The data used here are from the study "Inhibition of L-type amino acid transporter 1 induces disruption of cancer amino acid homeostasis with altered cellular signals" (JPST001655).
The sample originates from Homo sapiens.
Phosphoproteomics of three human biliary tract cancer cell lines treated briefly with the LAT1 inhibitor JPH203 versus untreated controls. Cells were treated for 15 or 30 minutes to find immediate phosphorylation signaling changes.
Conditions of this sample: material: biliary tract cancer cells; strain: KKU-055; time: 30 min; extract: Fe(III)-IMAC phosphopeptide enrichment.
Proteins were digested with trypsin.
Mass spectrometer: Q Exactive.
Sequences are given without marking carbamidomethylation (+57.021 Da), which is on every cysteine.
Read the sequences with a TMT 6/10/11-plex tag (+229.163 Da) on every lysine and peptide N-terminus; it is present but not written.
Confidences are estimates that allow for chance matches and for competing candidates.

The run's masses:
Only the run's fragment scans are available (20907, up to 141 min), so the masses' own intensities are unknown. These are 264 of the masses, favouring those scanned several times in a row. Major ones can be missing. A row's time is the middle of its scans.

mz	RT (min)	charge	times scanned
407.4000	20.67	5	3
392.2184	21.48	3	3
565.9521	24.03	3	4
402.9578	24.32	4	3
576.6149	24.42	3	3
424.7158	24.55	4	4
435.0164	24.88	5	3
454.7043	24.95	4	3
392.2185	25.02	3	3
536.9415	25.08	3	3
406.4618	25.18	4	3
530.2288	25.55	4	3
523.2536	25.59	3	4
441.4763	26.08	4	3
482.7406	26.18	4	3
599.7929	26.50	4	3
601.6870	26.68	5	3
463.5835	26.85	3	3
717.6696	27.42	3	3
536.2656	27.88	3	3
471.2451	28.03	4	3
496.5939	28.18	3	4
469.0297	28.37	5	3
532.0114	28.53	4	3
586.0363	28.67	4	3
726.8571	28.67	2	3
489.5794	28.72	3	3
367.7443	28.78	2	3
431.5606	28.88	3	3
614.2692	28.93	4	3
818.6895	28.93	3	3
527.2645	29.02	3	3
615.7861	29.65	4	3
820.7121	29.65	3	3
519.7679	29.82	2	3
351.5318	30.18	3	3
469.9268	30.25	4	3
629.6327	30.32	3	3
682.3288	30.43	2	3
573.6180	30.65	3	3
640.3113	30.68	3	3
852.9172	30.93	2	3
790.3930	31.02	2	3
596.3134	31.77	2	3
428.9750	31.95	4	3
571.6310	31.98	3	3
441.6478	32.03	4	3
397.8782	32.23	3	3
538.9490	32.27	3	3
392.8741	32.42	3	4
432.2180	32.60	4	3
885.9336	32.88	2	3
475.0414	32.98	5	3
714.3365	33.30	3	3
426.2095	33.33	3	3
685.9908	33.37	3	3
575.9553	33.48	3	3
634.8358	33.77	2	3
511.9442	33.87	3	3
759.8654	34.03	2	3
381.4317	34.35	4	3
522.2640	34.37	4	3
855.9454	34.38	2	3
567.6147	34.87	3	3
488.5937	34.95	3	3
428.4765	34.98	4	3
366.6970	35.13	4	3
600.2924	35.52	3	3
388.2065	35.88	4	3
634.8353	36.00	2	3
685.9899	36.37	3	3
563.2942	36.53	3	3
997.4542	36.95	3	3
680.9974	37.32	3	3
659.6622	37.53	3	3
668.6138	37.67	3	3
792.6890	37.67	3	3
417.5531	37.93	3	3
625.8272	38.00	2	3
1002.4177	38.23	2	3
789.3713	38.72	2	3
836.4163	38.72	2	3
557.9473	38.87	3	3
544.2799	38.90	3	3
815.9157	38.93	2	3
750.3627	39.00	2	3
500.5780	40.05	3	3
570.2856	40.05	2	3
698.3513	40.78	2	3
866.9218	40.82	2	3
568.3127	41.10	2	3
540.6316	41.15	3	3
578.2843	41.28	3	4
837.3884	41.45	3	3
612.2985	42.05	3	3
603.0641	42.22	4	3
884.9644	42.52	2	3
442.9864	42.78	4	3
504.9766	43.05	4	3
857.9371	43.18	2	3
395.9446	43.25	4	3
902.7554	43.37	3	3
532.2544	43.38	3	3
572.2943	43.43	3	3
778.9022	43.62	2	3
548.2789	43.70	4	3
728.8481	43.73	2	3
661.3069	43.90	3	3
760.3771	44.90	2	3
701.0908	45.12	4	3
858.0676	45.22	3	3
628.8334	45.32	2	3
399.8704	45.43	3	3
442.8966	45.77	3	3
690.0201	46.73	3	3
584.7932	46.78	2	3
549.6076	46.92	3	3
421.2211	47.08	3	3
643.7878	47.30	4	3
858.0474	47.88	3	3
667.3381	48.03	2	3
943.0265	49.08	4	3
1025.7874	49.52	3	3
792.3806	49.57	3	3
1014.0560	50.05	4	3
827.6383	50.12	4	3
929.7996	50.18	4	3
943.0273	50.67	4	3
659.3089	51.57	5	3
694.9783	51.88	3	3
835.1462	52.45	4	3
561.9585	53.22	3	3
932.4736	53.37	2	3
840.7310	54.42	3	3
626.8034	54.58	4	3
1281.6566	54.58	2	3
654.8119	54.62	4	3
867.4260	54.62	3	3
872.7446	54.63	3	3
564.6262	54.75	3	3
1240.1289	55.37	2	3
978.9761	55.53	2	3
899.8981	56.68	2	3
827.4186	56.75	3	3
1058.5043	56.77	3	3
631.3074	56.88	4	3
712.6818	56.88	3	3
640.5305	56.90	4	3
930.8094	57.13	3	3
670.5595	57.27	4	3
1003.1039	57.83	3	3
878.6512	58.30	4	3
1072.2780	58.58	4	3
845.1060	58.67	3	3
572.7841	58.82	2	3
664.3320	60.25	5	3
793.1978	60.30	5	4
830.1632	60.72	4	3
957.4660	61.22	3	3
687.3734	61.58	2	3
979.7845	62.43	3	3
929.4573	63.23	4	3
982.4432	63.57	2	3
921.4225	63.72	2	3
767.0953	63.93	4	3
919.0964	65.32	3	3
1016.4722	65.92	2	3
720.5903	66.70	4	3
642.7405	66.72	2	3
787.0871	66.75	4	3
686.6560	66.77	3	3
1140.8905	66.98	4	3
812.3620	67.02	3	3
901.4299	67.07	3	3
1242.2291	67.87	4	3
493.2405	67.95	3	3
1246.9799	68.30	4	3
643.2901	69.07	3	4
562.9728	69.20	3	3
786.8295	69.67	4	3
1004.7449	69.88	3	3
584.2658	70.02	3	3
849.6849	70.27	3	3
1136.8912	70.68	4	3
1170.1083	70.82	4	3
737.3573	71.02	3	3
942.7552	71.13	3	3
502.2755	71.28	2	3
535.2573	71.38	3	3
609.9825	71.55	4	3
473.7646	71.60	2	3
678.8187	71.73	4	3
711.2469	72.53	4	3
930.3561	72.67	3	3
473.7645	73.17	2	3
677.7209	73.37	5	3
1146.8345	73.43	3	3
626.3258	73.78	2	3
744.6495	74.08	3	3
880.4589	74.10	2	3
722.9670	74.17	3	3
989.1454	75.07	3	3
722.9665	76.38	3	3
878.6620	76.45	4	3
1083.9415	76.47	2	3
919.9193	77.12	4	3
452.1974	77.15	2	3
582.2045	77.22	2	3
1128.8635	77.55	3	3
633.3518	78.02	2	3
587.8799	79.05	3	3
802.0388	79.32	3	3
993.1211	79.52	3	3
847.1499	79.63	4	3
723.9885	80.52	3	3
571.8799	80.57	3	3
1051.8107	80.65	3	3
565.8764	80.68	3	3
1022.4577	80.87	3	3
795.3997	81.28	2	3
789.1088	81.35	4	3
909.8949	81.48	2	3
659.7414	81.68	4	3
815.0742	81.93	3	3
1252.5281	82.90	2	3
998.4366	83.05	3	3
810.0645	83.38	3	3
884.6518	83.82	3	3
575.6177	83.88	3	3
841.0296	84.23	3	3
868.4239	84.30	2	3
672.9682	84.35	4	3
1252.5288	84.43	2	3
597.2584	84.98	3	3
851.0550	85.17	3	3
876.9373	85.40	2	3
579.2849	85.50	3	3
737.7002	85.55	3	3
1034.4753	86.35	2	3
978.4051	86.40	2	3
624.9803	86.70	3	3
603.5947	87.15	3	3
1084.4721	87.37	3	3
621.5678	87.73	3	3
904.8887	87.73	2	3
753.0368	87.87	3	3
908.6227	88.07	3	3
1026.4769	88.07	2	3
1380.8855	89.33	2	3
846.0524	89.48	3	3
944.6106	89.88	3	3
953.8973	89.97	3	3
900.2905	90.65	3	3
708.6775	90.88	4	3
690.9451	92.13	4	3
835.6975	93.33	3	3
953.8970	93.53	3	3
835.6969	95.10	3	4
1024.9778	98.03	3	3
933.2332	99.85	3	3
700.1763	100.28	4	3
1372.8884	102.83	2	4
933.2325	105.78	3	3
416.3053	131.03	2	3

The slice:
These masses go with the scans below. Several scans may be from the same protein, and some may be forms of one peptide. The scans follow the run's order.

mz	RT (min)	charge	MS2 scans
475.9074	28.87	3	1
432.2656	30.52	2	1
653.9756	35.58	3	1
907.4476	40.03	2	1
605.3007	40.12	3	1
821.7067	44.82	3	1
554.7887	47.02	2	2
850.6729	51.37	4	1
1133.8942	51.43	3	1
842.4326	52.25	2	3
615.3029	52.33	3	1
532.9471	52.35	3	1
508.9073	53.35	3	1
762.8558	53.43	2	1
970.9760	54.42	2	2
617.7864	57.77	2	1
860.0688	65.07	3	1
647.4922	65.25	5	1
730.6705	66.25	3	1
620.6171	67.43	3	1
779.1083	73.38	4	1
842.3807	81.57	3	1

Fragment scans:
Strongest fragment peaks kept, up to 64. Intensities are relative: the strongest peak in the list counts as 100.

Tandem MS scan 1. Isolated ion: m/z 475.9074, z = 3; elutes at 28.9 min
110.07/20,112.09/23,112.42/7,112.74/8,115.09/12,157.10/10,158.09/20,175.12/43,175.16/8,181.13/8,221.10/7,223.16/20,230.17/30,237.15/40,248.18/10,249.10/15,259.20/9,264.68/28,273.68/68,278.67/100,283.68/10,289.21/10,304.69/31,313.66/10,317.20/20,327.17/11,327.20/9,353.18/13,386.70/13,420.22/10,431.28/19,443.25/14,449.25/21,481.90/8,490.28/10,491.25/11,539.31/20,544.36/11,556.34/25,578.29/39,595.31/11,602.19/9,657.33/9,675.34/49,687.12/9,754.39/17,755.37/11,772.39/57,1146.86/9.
Ions assigned: 175.12 y1 +R, 420.22 y4 +ASS, 491.25 y5 +A, 578.29 y6 +S, 675.34 y7 +P, 772.39 y8 +P, 386.70 y8++, 317.20 b1 +S, 237.15 b2++ +R, 158.09 y1-NH3, 657.33 y7-H2O, 754.39 y8-H2O, 755.37 y8-NH3, 556.34 b3-H3PO4, 278.67 b3-H3PO4++, 327.20 b4-H3PO4++, 490.28 b8-H3PO4++, 289.21 a1, 443.25 parent-H3PO4+++, 327.17 int. PSAA, 353.18 int. PPSA, 112.09 Imm-R-NH3, 230.17 whole tag
Possible sequences:
1) SRT(ph)PPSAASSR, 99%

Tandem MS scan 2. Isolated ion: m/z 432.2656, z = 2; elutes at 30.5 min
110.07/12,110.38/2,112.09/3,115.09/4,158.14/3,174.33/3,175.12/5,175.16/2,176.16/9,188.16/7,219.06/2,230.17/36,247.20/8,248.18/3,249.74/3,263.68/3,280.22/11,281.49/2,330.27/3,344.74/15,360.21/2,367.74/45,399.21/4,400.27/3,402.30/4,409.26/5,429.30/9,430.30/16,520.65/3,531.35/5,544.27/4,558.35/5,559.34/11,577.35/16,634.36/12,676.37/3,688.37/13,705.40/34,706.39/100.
Ions assigned: nothing assigned
Possible sequences: unknown

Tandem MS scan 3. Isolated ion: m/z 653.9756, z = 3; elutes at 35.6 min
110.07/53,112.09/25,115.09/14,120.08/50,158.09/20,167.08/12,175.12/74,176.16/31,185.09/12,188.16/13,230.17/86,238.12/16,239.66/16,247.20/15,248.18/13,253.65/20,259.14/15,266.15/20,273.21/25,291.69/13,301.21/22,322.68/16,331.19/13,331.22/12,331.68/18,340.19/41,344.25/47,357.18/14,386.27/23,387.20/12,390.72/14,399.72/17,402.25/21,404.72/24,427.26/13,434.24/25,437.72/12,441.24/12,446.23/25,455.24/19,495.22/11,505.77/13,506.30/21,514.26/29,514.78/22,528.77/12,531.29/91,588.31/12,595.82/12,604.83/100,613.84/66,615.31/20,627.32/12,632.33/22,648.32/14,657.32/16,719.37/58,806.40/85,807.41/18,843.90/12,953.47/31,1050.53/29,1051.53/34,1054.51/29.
Ions assigned: 175.12 y1 +R, 434.24 y4 +SAT, 531.29 y5 +P, 266.15 y5++, 632.33 y6 +T, 719.37 y7 +S, 806.40 y8 +S, 953.47 y9 +F, 1054.51 y10 +T, 386.27 b1 +R, 158.09 y1-NH3, 259.14 y2-NH3, 514.26 y5-NH3, 615.31 y6-NH3, 506.30 b2-NH3, 253.65 b2-NH3++, 340.19 b4-H3PO4++, 404.72 b5-H3PO4++, 455.24 b6-H3PO4++, 495.22 b6-H2O++, 528.77 b7-H3PO4++, 167.08 int. PS-H2O, 185.09 int. PS, 357.18 int. TPSA, 110.07 Imm-H, 112.09 Imm-R-NH3, 120.08 Imm-F, 230.17 whole tag
Possible sequences:
1) RHSS(ph)ETFSSTPSATR, 80%
2) RHS(ph)SETFSSTPSATR, 20%

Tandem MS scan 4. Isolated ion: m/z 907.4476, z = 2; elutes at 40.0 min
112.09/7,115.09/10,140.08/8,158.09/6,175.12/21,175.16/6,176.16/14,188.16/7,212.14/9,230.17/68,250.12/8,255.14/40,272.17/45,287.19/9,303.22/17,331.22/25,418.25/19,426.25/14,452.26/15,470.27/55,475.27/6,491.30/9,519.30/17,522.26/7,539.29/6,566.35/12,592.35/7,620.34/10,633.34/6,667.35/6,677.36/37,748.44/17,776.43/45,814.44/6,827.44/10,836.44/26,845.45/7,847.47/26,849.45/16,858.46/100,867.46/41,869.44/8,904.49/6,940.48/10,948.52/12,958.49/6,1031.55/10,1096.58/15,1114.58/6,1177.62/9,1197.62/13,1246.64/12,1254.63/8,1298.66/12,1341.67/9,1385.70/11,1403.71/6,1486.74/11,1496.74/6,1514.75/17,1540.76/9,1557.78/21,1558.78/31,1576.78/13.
Ions assigned: 175.12 y1 +R, 272.17 y2 +P, 470.27 y4 +PT, 331.22 b1 +T, 418.25 b2 +S, 519.30 b3 +T, 620.34 b4 +T, 677.36 b5 +G, 776.43 b6 +V, 847.47 b7 +A, 948.52 b8 +T, 1177.62 b10 +TQ, 158.09 y1-NH3, 255.14 y2-NH3, 452.26 y4-H2O, 539.29 y5-H3PO4, 667.35 y6-H3PO4, 869.44 y8-H3PO4, 940.48 y9-H3PO4, 1096.58 y11-H3PO4, 1197.62 y12-H3PO4, 1298.66 y13-H3PO4, 1385.70 y14-H3PO4, 1031.55 b9-H2O, 1246.64 b11-H3PO4, 303.22 a1, 491.30 a3, 592.35 a4, 748.44 a6, 858.46 parent-H3PO4++, 112.09 Imm-R-NH3, 230.17 whole tag
Possible sequences:
1) TSTTGVATTQS(ph)PTPR, 95%

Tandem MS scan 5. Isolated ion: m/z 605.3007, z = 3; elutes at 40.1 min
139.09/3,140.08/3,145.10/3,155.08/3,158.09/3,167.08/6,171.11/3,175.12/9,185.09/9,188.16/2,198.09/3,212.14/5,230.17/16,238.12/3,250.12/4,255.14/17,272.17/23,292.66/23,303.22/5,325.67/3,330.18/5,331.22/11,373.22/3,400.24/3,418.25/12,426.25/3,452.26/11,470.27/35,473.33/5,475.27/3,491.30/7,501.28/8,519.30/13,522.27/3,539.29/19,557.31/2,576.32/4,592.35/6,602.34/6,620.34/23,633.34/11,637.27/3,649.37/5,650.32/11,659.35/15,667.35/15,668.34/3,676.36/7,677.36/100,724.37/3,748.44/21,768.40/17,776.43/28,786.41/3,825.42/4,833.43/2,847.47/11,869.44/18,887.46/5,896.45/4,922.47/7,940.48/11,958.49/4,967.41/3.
Same neutral mass as scan 4, at another charge and at about the same time. Shared peaks include that scan's b3, b4, b5, b6, b7, y1, y2 and y4.
Ions assigned: 175.12 y1 +R, 272.17 y2 +P, 373.22 y3 +T, 470.27 y4 +P, 637.27 y5 +S(ph), 967.41 y8 +TTQ, 331.22 b1 +T, 418.25 b2 +S, 519.30 b3 +T, 620.34 b4 +T, 677.36 b5 +G, 776.43 b6 +V, 847.47 b7 +A, 158.09 y1-NH3, 255.14 y2-NH3, 452.26 y4-H2O, 539.29 y5-H3PO4, 667.35 y6-H3PO4, 768.40 y7-H3PO4, 869.44 y8-H3PO4, 940.48 y9-H3PO4, 400.24 b2-H2O, 501.28 b3-H2O, 602.34 b4-H2O, 659.35 b5-H2O, 303.22 a1, 491.30 a3, 592.35 a4, 649.37 a5, 748.44 a6, 171.11 int. VA, 230.17 whole tag
Possible sequences:
1) TSTTGVATTQS(ph)PTPR, 95%

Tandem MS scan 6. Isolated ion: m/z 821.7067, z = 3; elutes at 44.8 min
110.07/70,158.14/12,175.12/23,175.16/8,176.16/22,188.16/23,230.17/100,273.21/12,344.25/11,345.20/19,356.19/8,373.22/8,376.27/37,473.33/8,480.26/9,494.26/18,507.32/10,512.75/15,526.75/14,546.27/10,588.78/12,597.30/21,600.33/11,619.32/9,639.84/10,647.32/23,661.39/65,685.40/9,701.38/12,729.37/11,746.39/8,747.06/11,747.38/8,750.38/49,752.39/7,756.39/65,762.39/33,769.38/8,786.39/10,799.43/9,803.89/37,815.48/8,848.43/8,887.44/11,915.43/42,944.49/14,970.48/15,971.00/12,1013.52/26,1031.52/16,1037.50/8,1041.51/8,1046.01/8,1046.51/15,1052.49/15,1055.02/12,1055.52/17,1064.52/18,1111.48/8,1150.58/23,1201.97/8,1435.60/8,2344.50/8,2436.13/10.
Ions assigned: 175.12 y1 +R, 373.22 y3 +PT, 685.40 y6 +QLA, 944.49 y8 +CV, 1031.52 y9 +S, 600.33 b4, 729.37 b5 +E, 786.39 b6 +G, 915.43 b7 +E, 1052.49 b8 +H, 526.75 b8++, 356.19 y3-NH3, 1013.52 y9-H2O, 1150.58 y10-H2O, 701.38 a5, 887.44 a7, 110.07 Imm-H, 230.17 whole tag
Possible sequences:
1) GQGQEGEHY(ph)HSCVQLAPTR, 50%
2) GQGQEGEHYHS(ph)CVQLAPTR, 50%

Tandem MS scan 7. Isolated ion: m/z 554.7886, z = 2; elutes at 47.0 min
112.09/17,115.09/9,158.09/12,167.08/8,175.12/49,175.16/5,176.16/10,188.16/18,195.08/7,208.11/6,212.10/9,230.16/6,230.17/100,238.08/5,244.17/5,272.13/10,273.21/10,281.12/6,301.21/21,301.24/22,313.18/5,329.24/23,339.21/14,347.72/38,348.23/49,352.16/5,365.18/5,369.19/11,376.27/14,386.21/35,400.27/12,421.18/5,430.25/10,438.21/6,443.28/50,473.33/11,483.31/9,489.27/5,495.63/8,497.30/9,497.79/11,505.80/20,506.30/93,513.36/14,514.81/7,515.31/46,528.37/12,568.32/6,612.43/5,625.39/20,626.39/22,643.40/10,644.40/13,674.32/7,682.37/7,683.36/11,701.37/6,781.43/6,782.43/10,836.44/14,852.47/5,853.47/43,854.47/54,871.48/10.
Ions assigned: 175.12 y1 +R, 386.21 y3 +PN, 329.24 b1 +V, 443.28 b2 +N, 158.09 y1-NH3, 272.13 y2-NH3, 369.19 y3-NH3, 568.32 y5-H3PO4, 682.37 y6-H3PO4, 625.39 b4-H3PO4, 301.24 a1, 528.37 a3, 505.80 parent-H3PO4++, 112.09 Imm-R-NH3, 230.17 whole tag
Possible sequences:
1) VNLS(ph)PNR, 90%

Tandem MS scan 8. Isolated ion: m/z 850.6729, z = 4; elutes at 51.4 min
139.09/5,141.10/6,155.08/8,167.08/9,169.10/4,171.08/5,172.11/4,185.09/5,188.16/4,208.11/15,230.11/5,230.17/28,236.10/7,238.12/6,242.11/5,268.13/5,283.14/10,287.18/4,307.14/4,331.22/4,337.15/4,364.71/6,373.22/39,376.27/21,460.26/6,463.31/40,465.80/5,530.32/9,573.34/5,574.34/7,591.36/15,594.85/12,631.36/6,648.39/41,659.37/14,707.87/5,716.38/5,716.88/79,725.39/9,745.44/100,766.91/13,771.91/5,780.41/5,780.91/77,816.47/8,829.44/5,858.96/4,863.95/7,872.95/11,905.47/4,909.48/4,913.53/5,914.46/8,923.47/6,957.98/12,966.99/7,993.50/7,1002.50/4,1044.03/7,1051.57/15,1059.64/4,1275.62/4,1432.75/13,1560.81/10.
Ions assigned: 376.27 y1 +K, 463.31 y2 +S, 591.36 y3 +Q, 648.39 y4 +G, 745.44 y5 +P, 373.22 y5++, 816.47 y6 +A, 913.53 y7 +P, 331.22 b1 +T, 460.26 b2 +E, 573.34 b3 +I, 465.80 b4++ +K, 1059.64 b5 +E, 530.32 b5++, 594.85 b6++ +E, 659.37 b7++ +E, 1432.75 b8 +D, 716.88 b8++, 1560.81 b9 +Q, 780.91 b9++, 829.44 b10++ +P, 872.95 b11++ +S, 923.47 b12++ +T, 574.34 y3-NH3, 287.18 y3-H2O++, 631.36 y4-NH3, 364.71 y5-NH3++, 707.87 b8-H2O++, 771.91 b9-H2O++, 863.95 b11-H2O++, 914.46 b12-H2O++, 957.98 b13-H3PO4++, 993.50 b14-H3PO4++, 1044.03 b15-H3PO4++, 141.10 int. PA-CO, 155.08 int. PG, 167.08 int. PS-H2O, 169.10 int. PA, 185.09 int. PS, 230.11 int. TQ, 283.14 int. PGQ, 230.17 whole tag
Possible sequences:
1) TEIKEEEDQPSTS(ph)ATQSSPAPGQSK, 30%
2) TEIKEEEDQPSTSATQSS(ph)PAPGQSK, 20%
3) TEIKEEEDQPSTSAT(ph)QSSPAPGQSK, 15%
4) TEIKEEEDQPS(ph)TSATQSSPAPGQSK, 15%

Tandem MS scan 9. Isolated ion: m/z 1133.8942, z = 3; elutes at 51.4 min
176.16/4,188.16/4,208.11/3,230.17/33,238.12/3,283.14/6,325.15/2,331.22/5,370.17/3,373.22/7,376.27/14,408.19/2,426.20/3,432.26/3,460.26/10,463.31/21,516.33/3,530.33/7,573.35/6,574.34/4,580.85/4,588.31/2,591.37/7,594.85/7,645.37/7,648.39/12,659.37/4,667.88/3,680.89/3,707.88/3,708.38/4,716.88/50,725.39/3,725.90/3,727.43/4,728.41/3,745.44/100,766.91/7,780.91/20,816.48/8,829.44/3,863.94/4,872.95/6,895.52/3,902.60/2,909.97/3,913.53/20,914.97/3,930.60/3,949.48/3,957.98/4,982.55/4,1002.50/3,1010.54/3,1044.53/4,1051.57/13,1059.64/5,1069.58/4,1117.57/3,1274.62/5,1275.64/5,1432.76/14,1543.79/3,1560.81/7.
Ions assigned: 376.27 y1 +K, 463.31 y2 +S, 591.37 y3 +Q, 648.39 y4 +G, 745.44 y5 +P, 373.22 y5++, 816.48 y6 +A, 913.53 y7 +P, 331.22 b1 +T, 460.26 b2 +E, 573.35 b3 +I, 930.60 b4 +K, 1059.64 b5 +E, 530.33 b5++, 594.85 b6++ +E, 659.37 b7++ +E, 1432.76 b8 +D, 716.88 b8++, 1560.81 b9 +Q, 780.91 b9++, 829.44 b10++ +P, 872.95 b11++ +S, 1002.50 b14++ +TSA, 574.34 y3-NH3, 727.43 y5-H2O, 728.41 y5-NH3, 895.52 y7-H2O, 982.55 y8-H3PO4, 1069.58 y9-H3PO4, 707.88 b8-H2O++, 1543.79 b9-NH3, 863.94 b11-H2O++, 914.97 b12-NH3++, 957.98 b13-H2O++, 1044.53 b15-NH3++, 432.26 a2, 902.60 a4, 283.14 int. PGQ, 370.17 int. PGQS, 230.17 whole tag, 708.38 b8-H2O++ isotope
Possible sequences:
1) TEIKEEEDQPSTSATQSS(ph)PAPGQSK, 85%
2) TEIKEEEDQPSTSATQS(ph)SPAPGQSK, 5%

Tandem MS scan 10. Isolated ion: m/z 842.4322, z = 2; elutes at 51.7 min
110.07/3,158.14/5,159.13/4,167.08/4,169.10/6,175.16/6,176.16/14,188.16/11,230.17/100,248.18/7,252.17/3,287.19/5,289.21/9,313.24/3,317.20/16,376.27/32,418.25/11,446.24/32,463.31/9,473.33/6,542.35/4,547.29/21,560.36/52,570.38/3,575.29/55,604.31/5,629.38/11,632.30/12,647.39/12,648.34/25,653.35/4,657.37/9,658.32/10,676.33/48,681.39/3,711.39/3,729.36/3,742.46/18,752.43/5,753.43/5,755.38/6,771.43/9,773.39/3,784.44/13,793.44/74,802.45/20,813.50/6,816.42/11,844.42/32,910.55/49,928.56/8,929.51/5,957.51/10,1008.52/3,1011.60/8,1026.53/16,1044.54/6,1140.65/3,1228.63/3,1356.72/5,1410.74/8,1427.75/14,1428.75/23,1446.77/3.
Ions assigned: 376.27 y1 +K, 463.31 y2 +S, 560.36 y3 +P, 317.20 b1 +S, 446.24 b2 +E, 575.29 b3 +E, 676.33 b4 +T, 773.39 b5 +P, 844.42 b6 +A, 957.51 b7 +I, 542.35 y3-H2O, 629.38 y4-H3PO4, 742.46 y5-H3PO4, 813.50 y6-H3PO4, 910.55 y7-H3PO4, 1011.60 y8-H3PO4, 1140.65 y9-H3PO4, 658.32 b4-H2O, 755.38 b5-H2O, 1026.53 b8-H3PO4, 289.21 a1, 418.25 a2, 547.29 a3, 648.34 a4, 816.42 a6, 929.51 a7, 793.44 parent-H3PO4++, 169.10 int. PA, 230.17 whole tag
Possible sequences:
1) SEETPAIS(ph)PSK, 99%

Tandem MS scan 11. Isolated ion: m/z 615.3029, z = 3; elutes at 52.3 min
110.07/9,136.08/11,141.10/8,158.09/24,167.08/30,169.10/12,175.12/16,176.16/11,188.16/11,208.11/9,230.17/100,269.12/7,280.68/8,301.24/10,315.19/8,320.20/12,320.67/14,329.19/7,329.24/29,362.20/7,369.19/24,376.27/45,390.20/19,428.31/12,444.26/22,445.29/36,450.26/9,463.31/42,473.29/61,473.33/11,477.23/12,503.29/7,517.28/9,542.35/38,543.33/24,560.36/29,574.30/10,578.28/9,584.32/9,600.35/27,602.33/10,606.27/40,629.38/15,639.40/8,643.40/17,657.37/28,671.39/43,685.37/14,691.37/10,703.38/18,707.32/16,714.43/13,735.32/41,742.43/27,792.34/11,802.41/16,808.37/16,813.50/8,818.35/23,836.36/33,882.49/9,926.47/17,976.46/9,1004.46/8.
Compared with scan 10, the neutral mass is about 160.04 Da heavier. The peaks in common include scan 10's y1, y2 and y3. Moved by the same mass: scan 10's b1 to 477.23 (b2 here), b2 to 606.27 (b3 here), b3 to 735.32 (b4 here), b4 to 836.36 (b5 here), b6 to 1004.46 (b7 here).
Ions assigned: 376.27 y1 +K, 463.31 y2 +S, 560.36 y3 +P, 280.68 y3++, 390.20 b1 +C, 477.23 b2 +S, 606.27 b3 +E, 735.32 b4 +E, 836.36 b5 +T, 1004.46 b7 +PA, 445.29 y2-H2O, 542.35 y3-H2O, 543.33 y3-NH3, 629.38 y4-H3PO4, 315.19 y4-H3PO4++, 813.50 y6-H3PO4, 818.35 b5-H2O, 362.20 a1, 578.28 a3, 707.32 a4, 808.37 a5, 976.46 a7, 230.17 whole tag
Possible sequences:
1) CSEETPAIS(ph)PSK, 99%

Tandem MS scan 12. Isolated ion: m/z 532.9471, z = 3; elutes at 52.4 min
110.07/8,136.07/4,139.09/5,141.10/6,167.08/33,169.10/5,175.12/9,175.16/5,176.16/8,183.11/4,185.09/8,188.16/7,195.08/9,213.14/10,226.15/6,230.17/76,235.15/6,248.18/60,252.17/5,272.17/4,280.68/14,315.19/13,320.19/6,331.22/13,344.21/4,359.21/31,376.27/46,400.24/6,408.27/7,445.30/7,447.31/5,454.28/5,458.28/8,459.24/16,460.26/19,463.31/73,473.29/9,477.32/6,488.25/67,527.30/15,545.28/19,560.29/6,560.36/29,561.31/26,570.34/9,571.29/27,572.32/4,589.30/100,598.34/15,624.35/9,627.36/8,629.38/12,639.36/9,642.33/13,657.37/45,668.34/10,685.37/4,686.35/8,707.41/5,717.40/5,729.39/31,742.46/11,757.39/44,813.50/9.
Relative to scan 10, the neutral mass is about 87.03 Da lighter. The peaks in common include that scan's y1, y2 and y3. Moved by the same mass: scan 10's b2 to 359.21 (b1 here), b3 to 488.25 (b2 here), b4 to 589.30 (b3 here), b5 to 686.35 (b4 here), b6 to 757.39 (b5 here).
Ions assigned: 376.27 y1 +K, 463.31 y2 +S, 560.36 y3 +P, 280.68 y3++, 359.21 b1 +E, 488.25 b2 +E, 589.30 b3 +T, 686.35 b4 +P, 757.39 b5 +A, 445.30 y2-H2O, 272.17 y3-NH3++, 629.38 y4-H3PO4, 315.19 y4-H3PO4++, 742.46 y5-H3PO4, 813.50 y6-H3PO4, 571.29 b3-H2O, 668.34 b4-H2O, 331.22 a1, 460.26 a2, 561.31 a3, 729.39 a5, 141.10 int. PA-CO, 167.08 int. PS-H2O, 169.10 int. PA, 185.09 int. PS, 230.17 whole tag
Possible sequences:
1) EETPAIS(ph)PSK, 99%

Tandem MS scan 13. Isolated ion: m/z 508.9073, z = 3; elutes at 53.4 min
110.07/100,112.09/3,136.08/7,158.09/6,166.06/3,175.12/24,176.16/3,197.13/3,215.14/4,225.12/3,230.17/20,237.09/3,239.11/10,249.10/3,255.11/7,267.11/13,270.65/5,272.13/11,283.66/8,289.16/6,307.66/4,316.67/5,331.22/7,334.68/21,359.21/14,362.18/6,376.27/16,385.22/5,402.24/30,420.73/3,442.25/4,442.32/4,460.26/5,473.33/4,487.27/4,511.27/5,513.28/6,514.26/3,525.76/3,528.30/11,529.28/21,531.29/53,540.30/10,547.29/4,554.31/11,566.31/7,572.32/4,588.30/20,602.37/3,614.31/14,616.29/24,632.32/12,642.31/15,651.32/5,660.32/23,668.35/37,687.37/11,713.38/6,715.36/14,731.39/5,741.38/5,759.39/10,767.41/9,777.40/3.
Ions assigned: 175.12 y1 +R, 289.16 y2 +N, 402.24 y3 +L, 531.29 y4 +E, 668.35 y5 +H, 334.68 y5++, 767.41 y6 +V, 359.21 b1 +E, 460.26 b2 +T, 158.09 y1-NH3, 272.13 y2-NH3, 385.22 y3-NH3, 513.28 y4-H2O, 514.26 y4-NH3, 651.32 y5-NH3, 442.25 b2-H2O, 529.28 b3-H3PO4, 660.32 b4-H3PO4, 759.39 b5-H3PO4, 331.22 a1, 239.11 int. HE-CO, 249.10 int. HE-H2O, 267.11 int. HE, 110.07 Imm-H, 112.09 Imm-R-NH3, 230.17 whole tag
Possible sequences:
1) ETS(ph)MVHELNR, 95%

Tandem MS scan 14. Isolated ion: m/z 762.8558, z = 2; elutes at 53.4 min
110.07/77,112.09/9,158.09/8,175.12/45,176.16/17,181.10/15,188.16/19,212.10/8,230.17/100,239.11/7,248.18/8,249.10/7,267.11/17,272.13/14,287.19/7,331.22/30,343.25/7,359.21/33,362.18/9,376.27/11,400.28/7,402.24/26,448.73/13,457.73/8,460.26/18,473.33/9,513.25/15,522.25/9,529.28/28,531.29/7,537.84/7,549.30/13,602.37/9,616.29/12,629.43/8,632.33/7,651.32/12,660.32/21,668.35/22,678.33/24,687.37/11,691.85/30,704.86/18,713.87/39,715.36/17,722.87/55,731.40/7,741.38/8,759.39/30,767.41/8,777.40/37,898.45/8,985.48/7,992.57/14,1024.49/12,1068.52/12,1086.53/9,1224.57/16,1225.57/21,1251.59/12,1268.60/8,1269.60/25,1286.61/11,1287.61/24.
The same neutral mass as scan 13, in a different charge state and at about the same time. The peaks in common include that scan's b1, b2, y1, y3, y4, y5 and y6.
Ions assigned: 175.12 y1 +R, 402.24 y3 +LN, 531.29 y4 +E, 668.35 y5 +H, 767.41 y6 +V, 898.45 y7 +M, 359.21 b1 +E, 460.26 b2 +T, 158.09 y1-NH3, 272.13 y2-NH3, 651.32 y5-NH3, 1068.52 y9-H3PO4, 529.28 b3-H3PO4, 660.32 b4-H3PO4, 759.39 b5-H3PO4, 448.73 b6-H3PO4++, 513.25 b7-H3PO4++, 331.22 a1, 713.87 parent-H3PO4++, 239.11 int. HE-CO, 249.10 int. HE-H2O, 267.11 int. HE, 110.07 Imm-H, 112.09 Imm-R-NH3, 230.17 whole tag
Possible sequences:
1) ETS(ph)MVHELNR, 80%
2) ET(ph)SMVHELNR, 15%

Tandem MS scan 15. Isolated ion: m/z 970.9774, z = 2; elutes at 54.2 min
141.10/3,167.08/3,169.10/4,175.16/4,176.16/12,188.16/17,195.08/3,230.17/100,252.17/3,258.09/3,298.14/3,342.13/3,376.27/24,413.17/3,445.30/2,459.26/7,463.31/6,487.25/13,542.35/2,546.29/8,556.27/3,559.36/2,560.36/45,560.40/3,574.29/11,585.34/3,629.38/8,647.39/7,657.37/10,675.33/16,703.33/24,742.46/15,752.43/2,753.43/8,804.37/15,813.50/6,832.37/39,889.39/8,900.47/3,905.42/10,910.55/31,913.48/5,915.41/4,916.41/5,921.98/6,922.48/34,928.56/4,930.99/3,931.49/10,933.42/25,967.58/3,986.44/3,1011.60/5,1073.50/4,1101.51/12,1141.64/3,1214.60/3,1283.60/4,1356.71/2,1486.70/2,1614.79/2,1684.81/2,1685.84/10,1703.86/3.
Against scan 11, the neutral mass is about 97.05 Da heavier. Shared peaks include scan 11's y1, y2 and y3. Moved by the same mass: that scan's b1 to 487.25 (b2 here), b2 to 574.29 (b3 here), b3 to 703.33 (b4 here), b4 to 832.37 (b5 here), b5 to 933.42 (b6 here).
Ions assigned: 376.27 y1 +K, 463.31 y2 +S, 560.36 y3 +P, 487.25 b2 +PC, 574.29 b3 +S, 703.33 b4 +E, 832.37 b5 +E, 933.42 b6 +T, 1101.51 b8 +PA, 1214.60 b9 +I, 445.30 y2-H2O, 542.35 y3-H2O, 629.38 y4-H3PO4, 742.46 y5-H3PO4, 813.50 y6-H3PO4, 910.55 y7-H3PO4, 1011.60 y8-H3PO4, 675.33 y10-H2O++, 1356.71 y11-H3PO4, 556.27 b3-H2O, 915.41 b6-H2O, 1283.60 b10-H3PO4, 459.26 a2, 546.29 a3, 804.37 a5, 905.42 a6, 1073.50 a8, 921.98 parent-H3PO4++, 141.10 int. PA-CO, 169.10 int. PA, 230.17 whole tag, 916.41 b6-H2O isotope
Possible sequences:
1) PCSEETPAIS(ph)PSK, 99%

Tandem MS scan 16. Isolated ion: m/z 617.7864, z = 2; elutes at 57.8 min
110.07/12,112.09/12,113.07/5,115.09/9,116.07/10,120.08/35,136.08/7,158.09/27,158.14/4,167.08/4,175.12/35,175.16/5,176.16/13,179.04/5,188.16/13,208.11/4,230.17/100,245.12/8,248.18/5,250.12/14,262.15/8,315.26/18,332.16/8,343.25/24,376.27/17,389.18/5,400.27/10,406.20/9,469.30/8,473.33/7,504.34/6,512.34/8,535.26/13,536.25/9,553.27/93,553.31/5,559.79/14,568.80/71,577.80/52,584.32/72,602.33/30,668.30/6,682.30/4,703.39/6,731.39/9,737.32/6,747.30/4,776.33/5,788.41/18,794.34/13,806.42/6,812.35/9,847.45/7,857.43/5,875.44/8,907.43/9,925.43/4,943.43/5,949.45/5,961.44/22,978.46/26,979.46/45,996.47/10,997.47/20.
Ions assigned: 175.12 y1 +R, 262.15 y2 +S, 406.20 y4 +GS, 553.27 y5 +F, 668.30 y6 +D, 343.25 b1 +L, 400.27 b2 +G, 682.30 b4 +S(ph)D, 158.09 y1-NH3, 245.12 y2-NH3, 332.16 y3-NH3, 389.18 y4-NH3, 535.26 y5-H2O, 536.25 y5-NH3, 737.32 y7-H3PO4, 794.34 y8-H3PO4, 469.30 b3-H3PO4, 584.32 b4-H3PO4, 731.39 b5-H3PO4, 788.41 b6-H3PO4, 875.44 b7-H3PO4, 315.26 a1, 568.80 parent-H3PO4++, 112.09 Imm-R-NH3, 120.08 Imm-F, 230.17 whole tag
Possible sequences:
1) LGS(ph)DFGSSR, 90%

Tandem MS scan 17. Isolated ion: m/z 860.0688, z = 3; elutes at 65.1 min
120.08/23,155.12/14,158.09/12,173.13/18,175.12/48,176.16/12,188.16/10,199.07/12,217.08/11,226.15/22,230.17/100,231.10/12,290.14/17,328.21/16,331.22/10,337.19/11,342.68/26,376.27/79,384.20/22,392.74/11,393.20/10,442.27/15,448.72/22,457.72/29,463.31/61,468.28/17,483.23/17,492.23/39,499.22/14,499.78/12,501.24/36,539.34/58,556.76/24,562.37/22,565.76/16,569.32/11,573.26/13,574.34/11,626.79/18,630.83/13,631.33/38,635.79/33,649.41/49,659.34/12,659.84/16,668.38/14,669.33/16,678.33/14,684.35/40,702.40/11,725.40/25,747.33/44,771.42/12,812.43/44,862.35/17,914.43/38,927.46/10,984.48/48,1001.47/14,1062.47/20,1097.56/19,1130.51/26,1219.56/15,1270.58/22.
Ions assigned: 376.27 y1 +K, 539.34 y2 +Y, 668.38 y3 +E, 725.40 y4 +G, 812.43 y5 +S, 927.46 y6 +D, 984.48 y7 +G, 1097.56 y8 +L, 331.22 b1 +T, 468.28 b2 +H, 569.32 b3 +T, 684.35 b4 +D, 342.68 b4++, 393.20 b5++ +T, 914.43 b6 +E, 457.72 b6++, 1001.47 b7 +S, 501.24 b7++, 1130.51 b8 +E, 565.76 b8++, 384.20 b5-H2O++, 448.72 b6-H2O++, 492.23 b7-H2O++, 556.76 b8-H2O++, 1270.58 b10-H3PO4, 635.79 b10-H3PO4++, 199.07 int. TD-H2O, 217.08 int. TD, 231.10 int. TE, 230.17 whole tag
Possible sequences:
1) THTDTESEAS(ph)ILGDSGEYK, 98%

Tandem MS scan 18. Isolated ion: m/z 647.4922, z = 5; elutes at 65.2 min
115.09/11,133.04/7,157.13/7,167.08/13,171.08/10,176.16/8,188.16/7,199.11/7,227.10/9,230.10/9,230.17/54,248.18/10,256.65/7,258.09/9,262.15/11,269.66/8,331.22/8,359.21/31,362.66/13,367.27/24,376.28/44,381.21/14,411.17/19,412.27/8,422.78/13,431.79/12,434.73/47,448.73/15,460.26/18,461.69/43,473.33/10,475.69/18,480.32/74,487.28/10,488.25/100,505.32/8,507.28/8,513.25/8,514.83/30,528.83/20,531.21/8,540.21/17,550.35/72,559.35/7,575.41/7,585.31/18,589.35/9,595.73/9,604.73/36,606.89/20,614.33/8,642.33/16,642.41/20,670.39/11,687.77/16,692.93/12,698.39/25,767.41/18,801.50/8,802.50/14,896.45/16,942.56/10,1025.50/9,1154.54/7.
Ions assigned: nothing assigned
Possible sequences: no reliable match

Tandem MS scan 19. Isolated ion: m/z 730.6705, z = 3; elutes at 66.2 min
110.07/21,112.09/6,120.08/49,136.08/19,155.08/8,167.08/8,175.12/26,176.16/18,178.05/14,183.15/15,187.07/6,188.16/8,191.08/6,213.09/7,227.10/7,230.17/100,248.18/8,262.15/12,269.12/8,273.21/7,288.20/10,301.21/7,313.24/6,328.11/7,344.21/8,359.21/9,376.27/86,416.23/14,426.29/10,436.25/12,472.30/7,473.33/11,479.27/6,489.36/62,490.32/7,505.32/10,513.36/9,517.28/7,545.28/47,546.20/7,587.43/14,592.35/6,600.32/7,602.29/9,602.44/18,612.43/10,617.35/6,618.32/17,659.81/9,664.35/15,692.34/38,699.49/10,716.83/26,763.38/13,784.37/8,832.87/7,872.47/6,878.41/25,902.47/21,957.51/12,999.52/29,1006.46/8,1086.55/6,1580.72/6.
Ions assigned: 175.12 y1 +R, 288.20 y2 +L, 301.21 b1 +A, 416.23 b2 +D, 545.28 b3 +E, 692.34 b4 +F, 763.38 b5 +A, 878.41 b6 +D, 1006.46 b7 +Q, 618.32 y6-H3PO4, 902.47 y9-H3PO4, 999.52 y10-H3PO4, 1086.55 y11-H3PO4, 273.21 a1, 517.28 a3, 664.35 a4, 269.12 int. PGN, 112.09 Imm-R-NH3, 120.08 Imm-F, 230.17 whole tag
Possible sequences:
1) ADEFADQSPGNLS(ph)SSSLR, 30%
2) ADEFADQSPGNLSS(ph)SSLR, 25%
3) ADEFADQSPGNLSSS(ph)SLR, 20%
4) ADEFADQSPGNLSSSS(ph)LR, 20%

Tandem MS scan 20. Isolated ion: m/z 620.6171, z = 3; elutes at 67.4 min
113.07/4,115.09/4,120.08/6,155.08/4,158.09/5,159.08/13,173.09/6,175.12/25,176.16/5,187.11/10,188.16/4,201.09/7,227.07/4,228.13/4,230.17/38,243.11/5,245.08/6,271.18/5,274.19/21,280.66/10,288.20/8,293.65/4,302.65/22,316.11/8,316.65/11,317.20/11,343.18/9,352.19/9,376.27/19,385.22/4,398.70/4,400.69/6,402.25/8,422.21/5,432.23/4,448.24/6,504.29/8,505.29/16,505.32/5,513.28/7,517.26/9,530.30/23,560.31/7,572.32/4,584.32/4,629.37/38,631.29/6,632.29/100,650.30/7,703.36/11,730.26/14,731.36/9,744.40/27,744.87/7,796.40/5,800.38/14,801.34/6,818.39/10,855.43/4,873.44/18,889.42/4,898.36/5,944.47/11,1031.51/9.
Ions assigned: 175.12 y1 +R, 288.20 y2 +L, 402.25 y3 +N, 530.30 y4 +Q, 629.37 y5 +V, 744.40 y6 +D, 873.44 y7 +E, 944.47 y8 +A, 1031.51 y9 +S, 317.20 b1 +S, 448.24 b2 +M, 730.26 b4 +S(ph)D, 158.09 y1-NH3, 271.18 y2-NH3, 385.22 y3-NH3, 513.28 y4-NH3, 855.43 y7-H2O, 517.26 b3-H3PO4, 632.29 b4-H3PO4, 731.36 b5-H3PO4, 818.39 b6-H3PO4, 898.36 b6-H2O, 889.42 b7-H3PO4, 159.08 int. SA, 173.09 int. AE-CO, 187.11 int. VS, 201.09 int. AE, 227.07 int. ED-H2O, 228.13 int. VQ, 243.11 int. QN, 245.08 int. ED, 316.11 int. AED, 230.17 whole tag
Possible sequences:
1) SMS(ph)DVSAEDVQNLR, 99%

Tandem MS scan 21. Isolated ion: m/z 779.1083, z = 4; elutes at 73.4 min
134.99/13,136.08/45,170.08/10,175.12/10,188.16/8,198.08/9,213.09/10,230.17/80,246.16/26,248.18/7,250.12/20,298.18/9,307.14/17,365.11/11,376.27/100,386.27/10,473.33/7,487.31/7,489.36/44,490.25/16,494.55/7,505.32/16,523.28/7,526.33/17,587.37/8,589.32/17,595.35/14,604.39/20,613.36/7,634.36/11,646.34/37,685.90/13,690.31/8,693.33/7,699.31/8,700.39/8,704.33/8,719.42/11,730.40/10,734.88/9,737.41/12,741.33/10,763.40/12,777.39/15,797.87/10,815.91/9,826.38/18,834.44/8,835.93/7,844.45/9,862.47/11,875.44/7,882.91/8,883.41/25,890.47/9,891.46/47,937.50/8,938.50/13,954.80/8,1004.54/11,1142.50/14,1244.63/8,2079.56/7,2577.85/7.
Ions assigned: 376.27 y1 +K, 489.36 y2 +L, 604.39 y3 +D, 719.42 y4 +D, 834.44 y5 +D, 891.46 y6 +G, 1004.54 y7 +L, 386.27 b1 +R, 741.33 b11++, 494.55 b11+++, 797.87 b12++ +L, 826.38 b13++ +G, 526.33 b3-H3PO4, 693.33 b4-H3PO4, 777.39 b13-H3PO4++, 136.08 Imm-Y, 230.17 whole tag
Possible sequences:
1) RGT(ph)S(ph)PRPPEGGLGYS(ph)QLGDDDLK, 50%
2) RGT(ph)S(ph)PRPPEGGLGY(ph)SQLGDDDLK, 35%

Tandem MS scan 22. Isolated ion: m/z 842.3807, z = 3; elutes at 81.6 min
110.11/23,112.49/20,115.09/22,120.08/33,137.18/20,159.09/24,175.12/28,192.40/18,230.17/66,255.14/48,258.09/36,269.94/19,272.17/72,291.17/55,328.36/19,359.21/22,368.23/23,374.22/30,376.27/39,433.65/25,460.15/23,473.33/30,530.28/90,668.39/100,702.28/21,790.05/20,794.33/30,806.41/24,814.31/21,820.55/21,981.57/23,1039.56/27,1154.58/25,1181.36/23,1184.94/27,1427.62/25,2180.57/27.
Ions assigned: 175.12 y1 +R, 272.17 y2 +P, 668.39 y5 +PWL, 1039.56 y8 +LEE, 1154.58 y9 +D, 374.22 b2 +SG, 255.14 y2-NH3, 368.23 y3-NH3, 530.28 b4-H3PO4, 794.33 b6-H2O, 258.09 int. PC, 460.15 int. PCSD, 702.28 int. PCSDLE, 159.09 Imm-W, 230.17 whole tag
Possible sequences:
1) SGSS(ph)PSQSPCSDLEEPWLPR, 70%
2) SGS(ph)SPSQSPCSDLEEPWLPR, 15%

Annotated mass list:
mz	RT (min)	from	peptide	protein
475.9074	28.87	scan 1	SRT(ph)PPSAASSR	NHSL1
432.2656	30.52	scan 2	unknown	-
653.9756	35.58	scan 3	RHSS(ph)ETFSSTPSATR (site uncertain)	IRS1
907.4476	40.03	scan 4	TSTTGVATTQS(ph)PTPR	LMO7
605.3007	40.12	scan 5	TSTTGVATTQS(ph)PTPR	LMO7
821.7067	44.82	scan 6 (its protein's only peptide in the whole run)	GQGQEGEHY(ph)HSCVQLAPTR (site uncertain)	PDZD4 (rests on one peptide)
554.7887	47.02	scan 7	VNLS(ph)PNR	IRS1
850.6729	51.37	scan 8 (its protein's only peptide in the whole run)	TEIKEEEDQPSTS(ph)ATQSSPAPGQSK (only a guess)	EP300, if the peptide is right (rests on one peptide)
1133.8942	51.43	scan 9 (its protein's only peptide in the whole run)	TEIKEEEDQPSTSATQSS(ph)PAPGQSK (site uncertain)	EP300 (rests on one peptide)
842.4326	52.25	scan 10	SEETPAIS(ph)PSK	DUT
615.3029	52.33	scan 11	CSEETPAIS(ph)PSK	DUT
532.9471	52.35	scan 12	EETPAIS(ph)PSK	DUT
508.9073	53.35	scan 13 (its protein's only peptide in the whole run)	ETS(ph)MVHELNR	SEC61A1 (rests on one peptide)
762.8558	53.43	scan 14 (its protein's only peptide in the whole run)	ETS(ph)MVHELNR (site uncertain)	SEC61A1 (rests on one peptide)
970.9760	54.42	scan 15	PCSEETPAIS(ph)PSK	DUT
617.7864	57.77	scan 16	LGS(ph)DFGSSR	-
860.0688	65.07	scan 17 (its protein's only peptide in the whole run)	THTDTESEAS(ph)ILGDSGEYK	PTRH2 (rests on one peptide)
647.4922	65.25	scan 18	unknown	-
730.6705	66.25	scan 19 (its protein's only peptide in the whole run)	ADEFADQSPGNLS(ph)SSSLR (site uncertain)	BORA (rests on one peptide)
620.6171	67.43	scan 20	SMS(ph)DVSAEDVQNLR	LMO7
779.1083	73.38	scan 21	RGT(ph)S(ph)PRPPEGGLGYS(ph)QLGDDDLK (site uncertain)	CDK11A (or a close relative)
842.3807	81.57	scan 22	SGSS(ph)PSQSPCSDLEEPWLPR (site uncertain)	NHSL1

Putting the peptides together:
- Scans 1 and 22: 2 peptides of NHS-like protein 1 (NHSL1, Q5SYE7). These scans cover residues 720-739 and 1504-1514 of its 1610 residues.
- Scans 3 and 7: 2 peptides of Insulin receptor substrate 1 (IRS1, P35568). These scans cover residues 1075-1081 and 1098-1112 of its 1242 residues.
- Scans 4, 5 and 20: 2 peptides of LIM domain only protein 7 (LMO7, Q8WWI1). These scans cover residues 704-717 and 1576-1590 of its 1683 residues.
- Scans 10, 11, 12 and 15: 4 peptides of Isoform 2 of Deoxyuridine 5'-triphosphate nucleotidohydrolase, mitochondrial (DUT, P33316-2). These scans cover residues 2-14 of its 164 residues.